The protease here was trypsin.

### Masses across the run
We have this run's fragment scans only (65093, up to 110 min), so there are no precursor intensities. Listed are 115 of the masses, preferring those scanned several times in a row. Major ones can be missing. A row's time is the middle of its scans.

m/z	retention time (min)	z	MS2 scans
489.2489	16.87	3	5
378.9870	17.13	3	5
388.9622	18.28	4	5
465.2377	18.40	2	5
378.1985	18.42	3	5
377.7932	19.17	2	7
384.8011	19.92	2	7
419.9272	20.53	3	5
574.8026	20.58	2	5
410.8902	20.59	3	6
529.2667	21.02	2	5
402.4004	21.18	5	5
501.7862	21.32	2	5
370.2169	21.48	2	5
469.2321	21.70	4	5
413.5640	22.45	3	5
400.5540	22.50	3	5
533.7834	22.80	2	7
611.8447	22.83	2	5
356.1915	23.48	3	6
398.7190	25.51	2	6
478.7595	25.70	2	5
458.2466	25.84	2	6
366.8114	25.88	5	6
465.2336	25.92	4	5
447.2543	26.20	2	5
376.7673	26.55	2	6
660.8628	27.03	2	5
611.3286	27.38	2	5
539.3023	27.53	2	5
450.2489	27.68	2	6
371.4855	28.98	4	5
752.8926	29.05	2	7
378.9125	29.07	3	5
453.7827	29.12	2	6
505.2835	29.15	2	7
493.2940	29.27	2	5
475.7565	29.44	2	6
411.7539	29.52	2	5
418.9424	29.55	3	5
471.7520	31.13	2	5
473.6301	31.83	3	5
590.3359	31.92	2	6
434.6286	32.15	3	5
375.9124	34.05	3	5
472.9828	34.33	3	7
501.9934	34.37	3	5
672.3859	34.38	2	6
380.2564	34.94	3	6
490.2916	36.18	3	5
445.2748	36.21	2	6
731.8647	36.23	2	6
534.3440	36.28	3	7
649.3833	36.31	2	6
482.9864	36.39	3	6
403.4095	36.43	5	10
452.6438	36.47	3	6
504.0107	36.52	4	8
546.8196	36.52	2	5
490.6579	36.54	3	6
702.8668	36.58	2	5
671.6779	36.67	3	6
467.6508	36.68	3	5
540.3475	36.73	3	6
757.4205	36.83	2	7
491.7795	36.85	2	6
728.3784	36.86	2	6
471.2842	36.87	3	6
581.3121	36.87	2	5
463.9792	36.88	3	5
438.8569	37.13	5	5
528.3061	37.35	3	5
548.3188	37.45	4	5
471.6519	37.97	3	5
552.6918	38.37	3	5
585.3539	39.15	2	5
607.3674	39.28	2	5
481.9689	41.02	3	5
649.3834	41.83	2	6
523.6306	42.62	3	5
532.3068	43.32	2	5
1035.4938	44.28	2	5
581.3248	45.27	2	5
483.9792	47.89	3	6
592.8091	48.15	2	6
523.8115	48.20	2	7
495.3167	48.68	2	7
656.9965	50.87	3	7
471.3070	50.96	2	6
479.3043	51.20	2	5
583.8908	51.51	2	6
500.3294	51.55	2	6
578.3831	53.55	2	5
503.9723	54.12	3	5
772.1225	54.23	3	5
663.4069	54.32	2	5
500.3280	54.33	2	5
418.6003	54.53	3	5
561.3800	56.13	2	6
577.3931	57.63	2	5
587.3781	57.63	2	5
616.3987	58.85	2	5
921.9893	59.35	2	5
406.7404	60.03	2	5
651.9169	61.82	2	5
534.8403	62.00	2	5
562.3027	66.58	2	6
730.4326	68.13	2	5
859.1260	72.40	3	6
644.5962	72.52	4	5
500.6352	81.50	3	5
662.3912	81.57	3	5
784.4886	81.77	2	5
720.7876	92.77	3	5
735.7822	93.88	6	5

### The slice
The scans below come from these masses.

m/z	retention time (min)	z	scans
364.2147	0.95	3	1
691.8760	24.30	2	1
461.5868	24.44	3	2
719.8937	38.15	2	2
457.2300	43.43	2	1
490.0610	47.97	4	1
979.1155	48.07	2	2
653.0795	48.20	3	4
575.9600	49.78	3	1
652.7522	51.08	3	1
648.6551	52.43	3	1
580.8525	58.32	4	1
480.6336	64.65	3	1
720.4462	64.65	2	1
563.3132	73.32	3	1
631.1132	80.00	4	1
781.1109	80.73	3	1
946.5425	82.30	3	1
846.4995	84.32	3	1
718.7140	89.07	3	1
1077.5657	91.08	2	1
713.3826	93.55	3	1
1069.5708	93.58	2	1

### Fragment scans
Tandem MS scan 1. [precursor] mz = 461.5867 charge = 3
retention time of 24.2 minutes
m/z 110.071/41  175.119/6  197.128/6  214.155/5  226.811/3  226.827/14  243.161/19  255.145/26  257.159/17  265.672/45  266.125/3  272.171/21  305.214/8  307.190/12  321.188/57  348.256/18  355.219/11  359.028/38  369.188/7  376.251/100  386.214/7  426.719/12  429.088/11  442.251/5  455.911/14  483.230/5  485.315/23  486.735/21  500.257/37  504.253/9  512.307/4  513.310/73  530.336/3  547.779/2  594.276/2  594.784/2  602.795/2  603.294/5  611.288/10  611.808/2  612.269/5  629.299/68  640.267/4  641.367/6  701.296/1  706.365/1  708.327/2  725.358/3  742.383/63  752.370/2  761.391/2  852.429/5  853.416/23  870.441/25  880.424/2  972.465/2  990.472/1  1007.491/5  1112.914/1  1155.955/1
Plausible peptides:
  [TMTpro]-AHQIENNPR 99%
Labelled peaks: y1 = 175.119, y2 = 272.171, y3 = 386.214, y4 = 500.257, y5 = 629.299, y6 = 742.383, y7 = 870.441, y8^2 = 504.253, b1 = 376.251, b2 = 513.310, b2^2 = 257.159, b3 = 641.367, b3^2 = 321.188, b5^2 = 442.251, y2-NH3 = 255.145, y3-NH3 = 369.188, y4-NH3 = 483.230, y5-H2O = 611.288, y5-NH3 = 612.269, y6-NH3 = 725.358, y7-H2O = 852.429, y7-NH3 = 853.416, y7-H2O^2 = 426.719, y8-NH3 = 990.472, b7-NH3^2 = 547.779, a1 = 348.256, a2 = 485.315, precursor-NH3^3 = 455.911, internal-HQ = 266.125, immonium H = 110.071, tag ion = 305.214

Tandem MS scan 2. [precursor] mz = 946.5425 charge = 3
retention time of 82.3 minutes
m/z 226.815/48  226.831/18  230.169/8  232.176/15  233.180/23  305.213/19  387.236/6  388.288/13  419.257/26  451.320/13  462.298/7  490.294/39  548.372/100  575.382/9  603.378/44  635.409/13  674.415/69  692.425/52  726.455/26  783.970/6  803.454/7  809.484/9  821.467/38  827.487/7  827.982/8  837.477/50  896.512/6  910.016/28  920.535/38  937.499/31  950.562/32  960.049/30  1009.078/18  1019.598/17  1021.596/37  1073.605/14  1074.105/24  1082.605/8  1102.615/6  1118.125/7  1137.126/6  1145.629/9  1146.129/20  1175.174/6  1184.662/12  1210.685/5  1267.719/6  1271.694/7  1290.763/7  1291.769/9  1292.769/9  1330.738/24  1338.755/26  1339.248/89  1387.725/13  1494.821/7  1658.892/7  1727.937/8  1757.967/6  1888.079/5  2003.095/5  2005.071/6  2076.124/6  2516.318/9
Plausible peptides:
  [TMTpro]-NALAYLAYSDK[TMTpro]VVEGSPK[TMTpro] 99%
Labelled peaks: y1 = 451.320, y2 = 548.372, y3 = 635.409, y4 = 692.425, y5 = 821.467, y6 = 920.535, y7 = 1019.598, y8^2 = 726.455, y9^2 = 783.970, y10^2 = 827.487, y12 = 1888.079, y14^2 = 1082.605, y15^2 = 1118.125, b1 = 419.257, b2 = 490.294, b3 = 603.378, b4 = 674.415, b5 = 837.477, b6 = 950.562, b7 = 1021.596, b8 = 1184.662, b9 = 1271.694, b11^2 = 910.016, b13^2 = 1009.078, b14^2 = 1073.605, b16^2 = 1145.629, y5-H2O = 803.454, y14-NH3^2 = 1074.105, b16-NH3^2 = 1137.126, a2 = 462.298, a3 = 575.382, a5 = 809.484, tag ion = 305.213, y10^2 iso1 = 827.982, b16^2 iso1 = 1146.129

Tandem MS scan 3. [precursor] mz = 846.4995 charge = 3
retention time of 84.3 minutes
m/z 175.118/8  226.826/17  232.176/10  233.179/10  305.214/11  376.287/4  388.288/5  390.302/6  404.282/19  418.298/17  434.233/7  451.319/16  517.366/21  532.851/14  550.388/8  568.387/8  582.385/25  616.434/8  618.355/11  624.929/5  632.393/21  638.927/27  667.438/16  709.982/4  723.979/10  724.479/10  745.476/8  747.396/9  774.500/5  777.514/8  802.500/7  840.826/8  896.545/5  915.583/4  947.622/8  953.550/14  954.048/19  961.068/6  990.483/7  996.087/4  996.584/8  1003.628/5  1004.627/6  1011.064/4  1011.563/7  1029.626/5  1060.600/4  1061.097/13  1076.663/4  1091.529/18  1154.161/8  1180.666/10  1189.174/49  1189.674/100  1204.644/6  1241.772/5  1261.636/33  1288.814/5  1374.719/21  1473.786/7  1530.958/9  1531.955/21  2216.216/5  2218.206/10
Plausible peptides:
  [TMTpro]-LVDK[TMTpro]VIGITNEEAISTAR 99%
Labelled peaks: y1 = 175.118, y4 = 434.233, y6 = 618.355, y7 = 747.396, y9 = 990.483, y10 = 1091.529, y12 = 1261.636, y13 = 1374.719, y14 = 1473.786, y15^2 = 953.550, y16^2 = 1011.064, y17^2 = 1060.600, b1 = 418.298, b2 = 517.366, b3 = 632.393, b4^2 = 532.851, b5^2 = 582.385, b6^2 = 638.927, b7^2 = 667.438, b8^2 = 723.979, b9^2 = 774.500, b13^2 = 996.087, a1 = 390.302, precursor-NH3^3 = 840.826, tag ion = 305.214, b8^2 iso1 = 724.479, y15^2 iso1 = 954.048, b13^2 iso1 = 996.584, y16^2 iso1 = 1011.563
Probable second peptide in the scan: [TMTpro]-VIVEGINLVK[TMTpro] (2+, m/z 846.55): y1 = 451.319, y2 = 550.388, b3 = 616.434, b4 = 745.476, y4 = 777.514, b5 = 802.500, b6 = 915.583, y6 = 947.622, b7 = 1029.626, y7 = 1076.663, b9 = 1241.772, y9 = 1288.814

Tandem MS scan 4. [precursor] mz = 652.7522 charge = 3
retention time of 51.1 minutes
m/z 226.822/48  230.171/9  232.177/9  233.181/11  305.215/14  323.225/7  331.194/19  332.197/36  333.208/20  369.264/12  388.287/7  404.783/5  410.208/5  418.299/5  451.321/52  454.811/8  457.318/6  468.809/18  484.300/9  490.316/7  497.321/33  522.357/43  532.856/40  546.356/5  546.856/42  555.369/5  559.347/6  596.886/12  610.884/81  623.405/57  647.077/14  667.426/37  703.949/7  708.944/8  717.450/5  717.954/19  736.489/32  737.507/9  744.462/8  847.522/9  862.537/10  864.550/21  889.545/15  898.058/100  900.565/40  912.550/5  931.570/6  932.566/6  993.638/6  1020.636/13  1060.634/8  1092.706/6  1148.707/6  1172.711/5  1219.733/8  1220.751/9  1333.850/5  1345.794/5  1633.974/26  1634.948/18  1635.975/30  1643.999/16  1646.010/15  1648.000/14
Plausible peptides:
  [TMTpro]-K[TMTpro]AQGVQLTAK[TMTpro] 99%
Labelled peaks: y1 = 451.321, y2 = 522.357, y3 = 623.405, y4 = 736.489, y5 = 864.550, y7 = 1020.636, y8 = 1148.707, y9 = 1219.733, b1 = 737.507, b1^2 = 369.264, b2^2 = 404.783, b3^2 = 468.809, b4 = 993.638, b4^2 = 497.321, b5 = 1092.706, b5^2 = 546.856, b6 = 1220.751, b6^2 = 610.884, b7 = 1333.850, b7^2 = 667.426, b8^2 = 717.954, y5-NH3 = 847.522, b8-H2O^2 = 708.944, b9-H2O^2 = 744.462, precursor-NH3^3 = 647.077, tag ion = 305.215

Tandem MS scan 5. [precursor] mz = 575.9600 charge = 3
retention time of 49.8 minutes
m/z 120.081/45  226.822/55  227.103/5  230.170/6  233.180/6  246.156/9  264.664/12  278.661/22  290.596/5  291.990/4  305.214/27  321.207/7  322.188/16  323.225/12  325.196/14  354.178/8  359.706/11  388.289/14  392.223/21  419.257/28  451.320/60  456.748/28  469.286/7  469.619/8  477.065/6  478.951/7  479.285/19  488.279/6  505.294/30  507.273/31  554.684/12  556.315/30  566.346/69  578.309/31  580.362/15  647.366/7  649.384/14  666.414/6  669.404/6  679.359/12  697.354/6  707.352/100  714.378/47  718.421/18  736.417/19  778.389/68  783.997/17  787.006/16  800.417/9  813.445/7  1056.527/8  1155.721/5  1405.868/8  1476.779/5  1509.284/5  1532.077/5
Plausible peptides:
  [TMTpro]-SDAEAFSM[Oxidation]DK[TMTpro] via the M+1 peak 99%
Labelled peaks: y1 = 451.320, y2 = 566.346, y4 = 800.417, b2 = 507.273, b3 = 578.309, b4 = 707.352, b5 = 778.389, y3-CH4SO = 649.384, y4-CH4SO = 736.417, a4 = 679.359, immonium F = 120.081, tag ion = 305.214

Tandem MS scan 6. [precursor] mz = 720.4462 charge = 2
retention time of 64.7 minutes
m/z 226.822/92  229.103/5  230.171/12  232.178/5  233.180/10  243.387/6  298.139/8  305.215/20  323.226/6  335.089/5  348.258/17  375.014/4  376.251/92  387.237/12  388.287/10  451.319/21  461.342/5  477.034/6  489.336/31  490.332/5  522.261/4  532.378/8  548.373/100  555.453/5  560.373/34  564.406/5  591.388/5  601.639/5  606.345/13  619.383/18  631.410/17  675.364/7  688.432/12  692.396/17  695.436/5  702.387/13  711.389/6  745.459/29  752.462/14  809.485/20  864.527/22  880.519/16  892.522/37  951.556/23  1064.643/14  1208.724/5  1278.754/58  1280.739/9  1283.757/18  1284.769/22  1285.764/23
Plausible peptides:
  [TMTpro]-ALAAGGFPK[TMTpro] 99%
Labelled peaks: y1 = 451.319, y2 = 548.373, y3 = 695.436, y4 = 752.462, y5 = 809.485, y6 = 880.519, y7 = 951.556, y8 = 1064.643, b1 = 376.251, b2 = 489.336, b3 = 560.373, b4 = 631.410, b5 = 688.432, b6 = 745.459, b7 = 892.522, a1 = 348.258, a2 = 461.342, a3 = 532.378, a7 = 864.527, tag ion = 305.215

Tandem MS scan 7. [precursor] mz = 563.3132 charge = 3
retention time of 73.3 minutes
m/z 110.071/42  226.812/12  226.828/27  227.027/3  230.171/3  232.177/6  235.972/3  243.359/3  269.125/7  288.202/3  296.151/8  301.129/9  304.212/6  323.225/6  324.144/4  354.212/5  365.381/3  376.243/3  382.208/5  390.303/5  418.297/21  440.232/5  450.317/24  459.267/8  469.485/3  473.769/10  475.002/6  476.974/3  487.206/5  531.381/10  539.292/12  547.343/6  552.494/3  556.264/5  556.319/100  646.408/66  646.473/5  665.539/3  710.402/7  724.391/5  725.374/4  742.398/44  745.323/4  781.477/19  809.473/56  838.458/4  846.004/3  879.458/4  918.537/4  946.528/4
Plausible peptides:
  [TMTpro]-LIDYHWPGNIR 99%
Labelled peaks: y2 = 288.202, y4 = 459.267, y5 = 556.319, y6 = 742.398, y7 = 879.458, y7^2 = 440.232, b1 = 418.297, b2 = 531.381, b3 = 646.408, b4 = 809.473, b5 = 946.528, b5^2 = 473.769, y5-NH3 = 539.292, y6-NH3 = 725.374, a1 = 390.303, a4 = 781.477, a5 = 918.537, internal-PGN = 269.125, internal-HW-CO = 296.151, internal-YH = 301.129, internal-HW = 324.144, internal-PGNI = 382.208, internal-YHW = 487.206, immonium H = 110.071

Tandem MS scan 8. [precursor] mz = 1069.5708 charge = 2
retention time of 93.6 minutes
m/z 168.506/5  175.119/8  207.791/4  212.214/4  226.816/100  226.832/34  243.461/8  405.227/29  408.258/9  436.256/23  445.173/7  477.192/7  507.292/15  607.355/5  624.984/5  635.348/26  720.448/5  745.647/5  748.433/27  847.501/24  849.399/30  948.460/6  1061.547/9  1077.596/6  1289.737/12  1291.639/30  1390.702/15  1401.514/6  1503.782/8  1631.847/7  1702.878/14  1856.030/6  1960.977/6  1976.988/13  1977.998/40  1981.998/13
Plausible peptides:
  [TMTpro]-MAQLVTELVPTMDMVR 99%
Labelled peaks: y1 = 175.119, y3 = 405.227, y7 = 849.399, y8 = 948.460, y9 = 1061.547, y11 = 1291.639, y12 = 1390.702, y13 = 1503.782, y14 = 1631.847, y15 = 1702.878, b1 = 436.256, b2 = 507.292, b3 = 635.348, b4 = 748.433, b5 = 847.501, b7 = 1077.596, b9 = 1289.737, a1 = 408.258, a3 = 607.355, internal-PTMD = 445.173

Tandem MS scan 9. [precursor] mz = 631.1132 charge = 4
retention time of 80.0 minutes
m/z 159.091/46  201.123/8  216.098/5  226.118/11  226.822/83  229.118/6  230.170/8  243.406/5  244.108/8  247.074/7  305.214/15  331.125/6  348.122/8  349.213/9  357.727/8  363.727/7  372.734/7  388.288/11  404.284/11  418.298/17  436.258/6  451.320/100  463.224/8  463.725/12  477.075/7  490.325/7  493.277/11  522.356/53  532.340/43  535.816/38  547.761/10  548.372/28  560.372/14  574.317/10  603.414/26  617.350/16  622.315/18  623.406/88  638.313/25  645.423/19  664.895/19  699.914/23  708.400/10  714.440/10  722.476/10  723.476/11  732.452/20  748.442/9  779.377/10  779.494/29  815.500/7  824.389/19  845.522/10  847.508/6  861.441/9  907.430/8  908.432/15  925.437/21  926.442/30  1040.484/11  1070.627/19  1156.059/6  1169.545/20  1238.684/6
Plausible peptides:
  [TMTpro]-LNLSLDSQLYPQISGHK[TMTpro] 99%
Labelled peaks: y1 = 451.320, y5 = 845.522, y7 = 1070.627, y7^2 = 535.816, y8^2 = 617.350, b1 = 418.298, b2 = 532.340, b3 = 645.423, b4 = 732.452, b4-H2O = 714.440, internal-DSQ = 331.125, tag ion = 305.214

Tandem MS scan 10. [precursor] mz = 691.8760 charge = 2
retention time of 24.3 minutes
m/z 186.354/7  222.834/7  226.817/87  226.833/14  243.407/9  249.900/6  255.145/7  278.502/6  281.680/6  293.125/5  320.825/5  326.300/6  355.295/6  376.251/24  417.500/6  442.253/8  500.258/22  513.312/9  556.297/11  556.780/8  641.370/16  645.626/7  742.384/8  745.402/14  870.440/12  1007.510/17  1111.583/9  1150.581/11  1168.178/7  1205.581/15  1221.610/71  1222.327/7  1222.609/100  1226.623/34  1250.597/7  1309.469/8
Same neutral mass as scan 1, in a different charge state and at about the same time. Recurring here: scan 1's b1, b2, b3, b5^2, y4, y6 and y7.
Plausible peptides:
  [TMTpro]-AHQIENNPR 99%
Labelled peaks: y4 = 500.258, y6 = 742.384, y7 = 870.440, y8 = 1007.510, b1 = 376.251, b2 = 513.312, b3 = 641.370, b5^2 = 442.253, b7 = 1111.583, b7^2 = 556.297, y2-NH3 = 255.145

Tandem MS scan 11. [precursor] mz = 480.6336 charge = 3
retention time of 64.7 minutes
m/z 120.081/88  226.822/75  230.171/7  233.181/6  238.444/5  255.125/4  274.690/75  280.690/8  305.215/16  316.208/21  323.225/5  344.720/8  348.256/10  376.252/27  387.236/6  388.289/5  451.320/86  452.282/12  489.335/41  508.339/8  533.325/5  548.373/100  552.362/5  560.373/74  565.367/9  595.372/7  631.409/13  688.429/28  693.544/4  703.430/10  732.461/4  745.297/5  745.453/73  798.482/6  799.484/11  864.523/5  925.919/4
Same neutral mass as scan 6, in a different charge state and at about the same time. Recurring here: that scan's b1, b2, b3, b4, b5, b6, y1 and y2.
Plausible peptides:
  [TMTpro]-ALAAGGFPK[TMTpro] 99%
Labelled peaks: y1 = 451.320, y2 = 548.373, y2^2 = 274.690, b1 = 376.252, b2 = 489.335, b3 = 560.373, b4 = 631.409, b5 = 688.429, b6 = 745.453, a1 = 348.256, immonium F = 120.081, tag ion = 305.215

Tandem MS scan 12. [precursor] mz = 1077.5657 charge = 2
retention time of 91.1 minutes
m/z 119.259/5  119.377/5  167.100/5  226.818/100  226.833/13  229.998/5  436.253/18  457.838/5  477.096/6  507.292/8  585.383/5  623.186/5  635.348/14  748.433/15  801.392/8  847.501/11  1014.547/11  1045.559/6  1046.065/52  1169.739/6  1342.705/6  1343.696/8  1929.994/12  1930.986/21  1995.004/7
Relative to scan 8, the neutral mass is about 15.99 Da heavier. The peaks in common include that scan's b1, b2, b3, b4 and b5.
Plausible peptides:
  [TMTpro]-MAQLVTELVPTMDM[Oxidation]VR 55%
  [TMTpro]-MAQLVTELVPTM[Oxidation]DMVR 35%
The doubt is over which residue is modified.
Labelled peaks for the first candidate: b1 = 436.253, b2 = 507.292, b3 = 635.348, b4 = 748.433, b5 = 847.501, y7-CH4SO = 801.392, y12-CH4SO = 1342.705

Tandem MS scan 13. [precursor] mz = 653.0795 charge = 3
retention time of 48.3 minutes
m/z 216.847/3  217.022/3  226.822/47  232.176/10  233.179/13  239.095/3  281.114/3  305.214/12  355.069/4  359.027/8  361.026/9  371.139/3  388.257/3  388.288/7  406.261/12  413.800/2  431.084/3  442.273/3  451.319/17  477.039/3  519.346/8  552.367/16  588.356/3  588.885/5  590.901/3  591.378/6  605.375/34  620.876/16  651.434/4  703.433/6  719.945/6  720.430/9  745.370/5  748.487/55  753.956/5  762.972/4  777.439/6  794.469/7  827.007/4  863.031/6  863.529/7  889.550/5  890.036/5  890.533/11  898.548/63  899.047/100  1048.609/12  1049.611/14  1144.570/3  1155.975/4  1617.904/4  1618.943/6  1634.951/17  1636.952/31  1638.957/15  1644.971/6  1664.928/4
Plausible peptides:
  [TMTpro]-TLSNGK[TMTpro]PVTK[TMTpro] 99%
Labelled peaks: y1 = 451.319, y2 = 552.367, y3 = 651.434, y4 = 748.487, y5^2 = 590.901, y8^2 = 719.945, b1 = 406.261, b2 = 519.346, b5 = 777.439, b6^2 = 605.375, b8^2 = 703.433, b9^2 = 753.956, tag ion = 305.214

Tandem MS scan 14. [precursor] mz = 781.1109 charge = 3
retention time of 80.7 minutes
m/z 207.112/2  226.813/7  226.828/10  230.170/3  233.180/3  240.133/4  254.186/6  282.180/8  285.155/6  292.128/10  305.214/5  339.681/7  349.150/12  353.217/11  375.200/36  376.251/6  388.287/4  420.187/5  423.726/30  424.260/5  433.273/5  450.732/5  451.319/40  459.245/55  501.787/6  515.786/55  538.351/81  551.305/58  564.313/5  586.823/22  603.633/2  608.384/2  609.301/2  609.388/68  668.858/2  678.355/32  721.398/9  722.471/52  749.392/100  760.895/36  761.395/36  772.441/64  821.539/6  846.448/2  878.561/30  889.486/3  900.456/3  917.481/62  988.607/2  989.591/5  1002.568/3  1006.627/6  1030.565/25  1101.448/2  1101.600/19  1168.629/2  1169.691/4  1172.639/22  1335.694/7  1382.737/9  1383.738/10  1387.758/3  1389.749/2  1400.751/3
Plausible peptides:
  [TMTpro]-AGMNAPAIAAYQGVLASK[TMTpro] 99%
Labelled peaks: y1 = 451.319, y2 = 538.351, y3 = 609.388, y4 = 722.471, y5 = 821.539, y6 = 878.561, y7 = 1006.627, y8 = 1169.691, b1 = 376.251, b2 = 433.273, b3 = 564.313, b4 = 678.355, b5 = 749.392, b6 = 846.448, b7 = 917.481, b8 = 1030.565, b9 = 1101.600, b10 = 1172.639, b11 = 1335.694, y7-H2O = 988.607, y7-NH3 = 989.591, b7-NH3 = 900.456, a5 = 721.398, a7 = 889.486, a8 = 1002.568, internal-APA = 240.133, internal-PAI = 282.180, internal-QGV = 285.155, internal-YQ = 292.128, internal-YQG = 349.150, internal-APAI = 353.217, internal-AYQG = 420.187, tag ion = 305.214

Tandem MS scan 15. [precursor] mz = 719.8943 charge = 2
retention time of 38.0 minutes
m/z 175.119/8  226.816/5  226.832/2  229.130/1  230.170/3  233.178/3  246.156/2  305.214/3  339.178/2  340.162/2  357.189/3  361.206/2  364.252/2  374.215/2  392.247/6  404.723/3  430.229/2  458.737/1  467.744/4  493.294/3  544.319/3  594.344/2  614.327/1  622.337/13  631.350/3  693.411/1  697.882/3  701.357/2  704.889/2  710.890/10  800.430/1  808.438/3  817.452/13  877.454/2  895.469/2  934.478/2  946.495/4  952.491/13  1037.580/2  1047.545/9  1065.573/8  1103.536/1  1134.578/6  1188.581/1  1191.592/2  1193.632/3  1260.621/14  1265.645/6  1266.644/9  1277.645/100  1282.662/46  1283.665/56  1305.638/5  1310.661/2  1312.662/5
Plausible peptides:
  [TMTpro]-STEVSSGIQAR 99%
Labelled peaks: y1 = 175.119, y2 = 246.156, y3 = 374.215, y5 = 544.319, y6 = 631.350, y8 = 817.452, y9 = 946.495, y10 = 1047.545, b1 = 392.247, b2 = 493.294, b3 = 622.337, b5 = 808.438, b6 = 895.469, b7 = 952.491, b8 = 1065.573, b9 = 1193.632, y2-NH3 = 229.130, y3-NH3 = 357.189, y6-NH3 = 614.327, y7-NH3 = 701.357, y8-NH3 = 800.430, b6-H2O = 877.454, b7-H2O = 934.478, a1 = 364.252, a3 = 594.344, a8 = 1037.580, precursor-H2O^2 = 710.890, tag ion = 305.214

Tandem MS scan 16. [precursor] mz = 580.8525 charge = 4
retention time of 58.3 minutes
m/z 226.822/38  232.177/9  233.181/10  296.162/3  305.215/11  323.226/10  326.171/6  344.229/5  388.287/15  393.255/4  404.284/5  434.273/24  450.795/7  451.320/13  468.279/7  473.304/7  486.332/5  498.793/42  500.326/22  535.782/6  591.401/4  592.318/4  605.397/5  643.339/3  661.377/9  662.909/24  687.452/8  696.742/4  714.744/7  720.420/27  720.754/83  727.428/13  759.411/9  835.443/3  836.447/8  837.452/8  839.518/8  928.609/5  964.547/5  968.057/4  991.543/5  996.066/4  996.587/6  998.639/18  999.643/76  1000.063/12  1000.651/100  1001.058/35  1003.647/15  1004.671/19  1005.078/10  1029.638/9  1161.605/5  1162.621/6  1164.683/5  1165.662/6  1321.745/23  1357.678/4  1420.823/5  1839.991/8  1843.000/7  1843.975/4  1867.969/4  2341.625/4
Plausible peptides:
  [TMTpro]-YK[TMTpro]VPLDEYPK[TMTpro]R 99%
Labelled peaks: y4^2 = 434.273, y5 = 996.587, y5^2 = 498.793, y8 = 1321.745, y8^2 = 661.377, y9 = 1420.823, b1 = 468.279, b2^2 = 450.795, b3 = 999.643, b3^2 = 500.326, b5^2 = 605.397, b6^2 = 662.909, b7^2 = 727.428, y3-NH3 = 687.452, y3-NH3^2 = 344.229, internal-PLD = 326.171, tag ion = 305.215

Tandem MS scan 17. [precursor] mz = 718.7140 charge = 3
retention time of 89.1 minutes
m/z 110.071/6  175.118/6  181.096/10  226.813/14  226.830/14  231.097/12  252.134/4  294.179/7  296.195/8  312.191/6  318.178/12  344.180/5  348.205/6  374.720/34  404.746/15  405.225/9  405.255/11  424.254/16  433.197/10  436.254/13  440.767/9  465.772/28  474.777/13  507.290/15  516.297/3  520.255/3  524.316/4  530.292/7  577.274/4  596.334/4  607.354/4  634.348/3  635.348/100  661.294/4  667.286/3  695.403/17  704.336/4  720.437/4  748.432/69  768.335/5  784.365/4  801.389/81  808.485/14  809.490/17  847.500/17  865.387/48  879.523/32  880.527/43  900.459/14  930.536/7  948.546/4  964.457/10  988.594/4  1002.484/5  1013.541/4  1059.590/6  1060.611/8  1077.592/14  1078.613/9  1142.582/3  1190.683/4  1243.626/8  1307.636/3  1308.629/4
Against scan 8, this peptide measures about 15.99 Da heavier. The peaks in common include that scan's b1, b2, b3, b4, b5, b7, y1 and y3. Shifted by that mass: scan 8's y7 to 865.387, y8 to 964.457, y11 to 1307.636.
Plausible peptides:
  [TMTpro]-MAQLVTELVPTM[Oxidation]DMVR 98%
Labelled peaks: y1 = 175.118, y3 = 405.225, y4 = 520.255, y5 = 667.286, y6 = 768.335, y7 = 865.387, y7^2 = 433.197, y8 = 964.457, y11 = 1307.636, b1 = 436.254, b2 = 507.290, b3 = 635.348, b4 = 748.432, b5 = 847.500, b6 = 948.546, b7 = 1077.592, b8 = 1190.683, y6-CH4SO = 704.336, y7-CH4SO = 801.389, y8-CH4SO = 900.459, y9-CH4SO = 1013.541, y10-CH4SO = 1142.582, y11-CH4SO = 1243.626, b6-H2O = 930.536, a3 = 607.354, a4 = 720.437, internal-TEL = 344.180, y11 iso1 = 1308.629

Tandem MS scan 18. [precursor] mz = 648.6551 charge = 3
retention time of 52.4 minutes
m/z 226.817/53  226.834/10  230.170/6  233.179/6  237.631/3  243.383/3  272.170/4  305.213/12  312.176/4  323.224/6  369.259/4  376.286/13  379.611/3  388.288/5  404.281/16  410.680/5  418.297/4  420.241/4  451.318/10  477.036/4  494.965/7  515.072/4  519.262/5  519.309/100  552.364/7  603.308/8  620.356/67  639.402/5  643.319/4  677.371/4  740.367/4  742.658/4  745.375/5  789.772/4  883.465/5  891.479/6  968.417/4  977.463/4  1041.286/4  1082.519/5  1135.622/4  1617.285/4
Plausible peptides:
  [TMTpro]-DWANADLNHEEAVR 85%
Labelled peaks: y5 = 603.308, y6 = 740.367, y9 = 1082.519, b1 = 420.241, b6 = 977.463, tag ion = 305.213

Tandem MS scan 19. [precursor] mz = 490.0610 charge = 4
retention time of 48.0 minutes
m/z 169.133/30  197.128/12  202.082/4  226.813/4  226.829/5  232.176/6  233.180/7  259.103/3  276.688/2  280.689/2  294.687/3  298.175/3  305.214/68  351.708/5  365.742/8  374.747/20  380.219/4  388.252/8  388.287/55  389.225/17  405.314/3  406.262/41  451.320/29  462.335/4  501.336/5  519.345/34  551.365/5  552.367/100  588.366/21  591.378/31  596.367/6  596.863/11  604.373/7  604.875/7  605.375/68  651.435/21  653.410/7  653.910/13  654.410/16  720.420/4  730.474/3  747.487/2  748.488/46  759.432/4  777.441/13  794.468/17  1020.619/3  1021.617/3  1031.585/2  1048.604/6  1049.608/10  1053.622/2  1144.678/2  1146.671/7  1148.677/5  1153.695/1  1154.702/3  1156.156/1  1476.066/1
The same neutral mass as scan 13, in a different charge state and at about the same time. The peaks in common include scan 13's b1, b2, b5, b6^2, y1, y2, y3 and y4.
Plausible peptides:
  [TMTpro]-TLSNGK[TMTpro]PVTK[TMTpro] 99%
Labelled peaks: y1 = 451.320, y2 = 552.367, y2^2 = 276.688, y3 = 651.435, y4 = 748.488, y4^2 = 374.747, b1 = 406.262, b2 = 519.345, b4 = 720.420, b5 = 777.441, b6^2 = 605.375, y4-H2O = 730.474, y4-H2O^2 = 365.742, b2-H2O = 501.336, b3-H2O = 588.366, b5-H2O = 759.432, b6-H2O^2 = 596.367, b6-NH3^2 = 596.863, internal-PV-CO = 169.133, internal-PV = 197.128, internal-SN = 202.082, internal-SNG = 259.103, internal-PVT = 298.175, internal-NGK[TMTpro] = 604.373, tag ion = 305.214

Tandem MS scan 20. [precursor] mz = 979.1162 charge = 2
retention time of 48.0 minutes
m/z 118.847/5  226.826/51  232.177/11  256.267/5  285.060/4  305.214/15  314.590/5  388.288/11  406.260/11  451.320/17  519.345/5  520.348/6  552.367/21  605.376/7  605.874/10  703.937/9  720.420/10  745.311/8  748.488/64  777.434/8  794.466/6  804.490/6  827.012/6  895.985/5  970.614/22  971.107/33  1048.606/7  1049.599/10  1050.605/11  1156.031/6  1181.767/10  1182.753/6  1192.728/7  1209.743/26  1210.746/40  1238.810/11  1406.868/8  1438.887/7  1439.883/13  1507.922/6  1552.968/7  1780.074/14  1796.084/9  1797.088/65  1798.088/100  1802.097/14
Same neutral mass as scan 13, in a different charge state and at about the same time. Recurring here: scan 13's b1, b2, b5, b6^2, y1, y2 and y4.
Plausible peptides:
  [TMTpro]-TLSNGK[TMTpro]PVTK[TMTpro] 99%
Labelled peaks: y1 = 451.320, y2 = 552.367, y4 = 748.488, y8 = 1438.887, b1 = 406.260, b2 = 519.345, b4 = 720.420, b5 = 777.434, b6 = 1209.743, b6^2 = 605.376, tag ion = 305.214, b6^2 iso1 = 605.874

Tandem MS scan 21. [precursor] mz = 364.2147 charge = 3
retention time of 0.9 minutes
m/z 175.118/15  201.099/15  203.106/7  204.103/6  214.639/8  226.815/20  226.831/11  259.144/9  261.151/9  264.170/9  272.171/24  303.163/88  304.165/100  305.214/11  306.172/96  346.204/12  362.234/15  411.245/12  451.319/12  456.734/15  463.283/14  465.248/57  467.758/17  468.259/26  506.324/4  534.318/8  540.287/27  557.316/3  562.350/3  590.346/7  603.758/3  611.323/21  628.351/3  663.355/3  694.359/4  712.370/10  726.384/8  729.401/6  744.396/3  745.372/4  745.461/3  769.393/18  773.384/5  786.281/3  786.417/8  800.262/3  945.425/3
Plausible peptides:
  [TMTpro]-GTAERPR 99%
Labelled peaks: y1 = 175.118, y2 = 272.171, y3^2 = 214.639, y4 = 557.316, y5 = 628.351, y6 = 729.401, b1 = 362.234, b2 = 463.283, b3 = 534.318, b4 = 663.355, y3-NH3 = 411.245, y4-NH3 = 540.287, y5-NH3 = 611.323, y6-NH3 = 712.370, a3 = 506.324, tag ion = 305.214

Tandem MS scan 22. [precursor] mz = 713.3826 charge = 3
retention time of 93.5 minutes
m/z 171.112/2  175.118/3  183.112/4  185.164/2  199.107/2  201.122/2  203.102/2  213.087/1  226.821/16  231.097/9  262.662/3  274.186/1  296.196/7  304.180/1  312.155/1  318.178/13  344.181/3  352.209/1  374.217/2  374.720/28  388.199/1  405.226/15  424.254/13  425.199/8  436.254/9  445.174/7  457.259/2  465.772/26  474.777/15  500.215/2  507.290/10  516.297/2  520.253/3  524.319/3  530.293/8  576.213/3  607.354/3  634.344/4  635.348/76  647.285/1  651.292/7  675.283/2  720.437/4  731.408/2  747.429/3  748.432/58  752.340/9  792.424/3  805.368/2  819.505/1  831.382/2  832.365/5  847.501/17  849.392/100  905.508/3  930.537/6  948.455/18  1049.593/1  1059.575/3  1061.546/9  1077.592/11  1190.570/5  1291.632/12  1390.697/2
The same neutral mass as scan 8, in a different charge state and at about the same time. Recurring here: that scan's b7, y1, y3, y7, y8, y9, y11 and y12.
Plausible peptides:
  [TMTpro]-MAQLVTELVPTMDMVR 99%
Labelled peaks: y1 = 175.118, y2 = 274.186, y3 = 405.226, y4 = 520.253, y5 = 651.292, y6 = 752.340, y7 = 849.392, y7^2 = 425.199, y8 = 948.455, y9 = 1061.546, y11 = 1291.632, y12 = 1390.697, b1 = 436.254, b2 = 507.290, b3 = 635.348, b4 = 748.432, b5 = 847.501, b7 = 1077.592, y3-NH3 = 388.199, y7-H2O = 831.382, y7-NH3 = 832.365, b4-NH3 = 731.408, b6-H2O = 930.537, b7-H2O = 1059.575, a3 = 607.354, a4 = 720.437, a5 = 819.505, a7 = 1049.593, internal-PT-CO = 171.112, internal-VT-H2O = 183.112, internal-PT = 199.107, internal-VT = 201.122, internal-TE-CO = 203.102, internal-TE-H2O = 213.087, internal-TE = 231.097, internal-TEL = 344.181, internal-PTMD = 445.174, internal-PTMDM = 576.213, internal-PTMDMV = 675.283

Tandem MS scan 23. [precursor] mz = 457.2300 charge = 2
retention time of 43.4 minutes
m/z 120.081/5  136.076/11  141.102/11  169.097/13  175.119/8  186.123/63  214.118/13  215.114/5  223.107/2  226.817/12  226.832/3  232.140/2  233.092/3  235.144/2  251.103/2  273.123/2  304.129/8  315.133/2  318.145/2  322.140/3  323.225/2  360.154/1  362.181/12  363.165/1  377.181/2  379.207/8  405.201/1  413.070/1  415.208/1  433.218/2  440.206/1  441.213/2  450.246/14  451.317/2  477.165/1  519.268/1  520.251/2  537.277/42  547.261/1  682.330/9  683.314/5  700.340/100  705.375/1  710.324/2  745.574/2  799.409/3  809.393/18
Plausible peptides:
  NVYSAFGR 99%
Labelled peaks: y1 = 175.119, y2 = 232.140, y3 = 379.207, y4 = 450.246, y5 = 537.277, y6 = 700.340, y7 = 799.409, b2 = 214.118, b3 = 377.181, y2-NH3 = 215.114, y3-NH3 = 362.181, y4-NH3 = 433.218, y5-H2O = 519.268, y5-NH3 = 520.251, y6-NH3 = 683.314, b3-NH3 = 360.154, a2 = 186.123, internal-YS-CO = 223.107, internal-YS-H2O = 233.092, internal-YS = 251.103, internal-YSA-H2O = 304.129, internal-YSA = 322.140, internal-SAFG = 363.165, immonium F = 120.081, immonium Y = 136.076

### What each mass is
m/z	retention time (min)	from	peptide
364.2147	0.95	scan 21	[TMTpro]-GTAERPR
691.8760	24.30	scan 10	[TMTpro]-AHQIENNPR
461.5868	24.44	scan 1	[TMTpro]-AHQIENNPR
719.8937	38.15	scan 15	[TMTpro]-STEVSSGIQAR
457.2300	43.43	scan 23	NVYSAFGR
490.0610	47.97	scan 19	[TMTpro]-TLSNGK[TMTpro]PVTK[TMTpro]
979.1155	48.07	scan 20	[TMTpro]-TLSNGK[TMTpro]PVTK[TMTpro]
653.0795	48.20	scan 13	[TMTpro]-TLSNGK[TMTpro]PVTK[TMTpro]
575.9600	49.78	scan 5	[TMTpro]-SDAEAFSM[Oxidation]DK[TMTpro] via the M+1 peak
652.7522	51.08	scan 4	[TMTpro]-K[TMTpro]AQGVQLTAK[TMTpro]
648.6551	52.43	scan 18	[TMTpro]-DWANADLNHEEAVR
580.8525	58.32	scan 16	[TMTpro]-YK[TMTpro]VPLDEYPK[TMTpro]R
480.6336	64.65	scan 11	[TMTpro]-ALAAGGFPK[TMTpro]
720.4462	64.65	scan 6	[TMTpro]-ALAAGGFPK[TMTpro]
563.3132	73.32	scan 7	[TMTpro]-LIDYHWPGNIR
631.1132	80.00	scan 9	[TMTpro]-LNLSLDSQLYPQISGHK[TMTpro]
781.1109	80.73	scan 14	[TMTpro]-AGMNAPAIAAYQGVLASK[TMTpro]
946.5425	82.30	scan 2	[TMTpro]-NALAYLAYSDK[TMTpro]VVEGSPK[TMTpro]
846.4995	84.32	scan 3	[TMTpro]-LVDK[TMTpro]VIGITNEEAISTAR
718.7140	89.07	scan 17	[TMTpro]-MAQLVTELVPTM[Oxidation]DMVR
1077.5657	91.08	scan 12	[TMTpro]-MAQLVTELVPTMDM[Oxidation]VR (site uncertain)
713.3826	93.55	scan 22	[TMTpro]-MAQLVTELVPTMDMVR
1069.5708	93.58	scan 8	[TMTpro]-MAQLVTELVPTMDMVR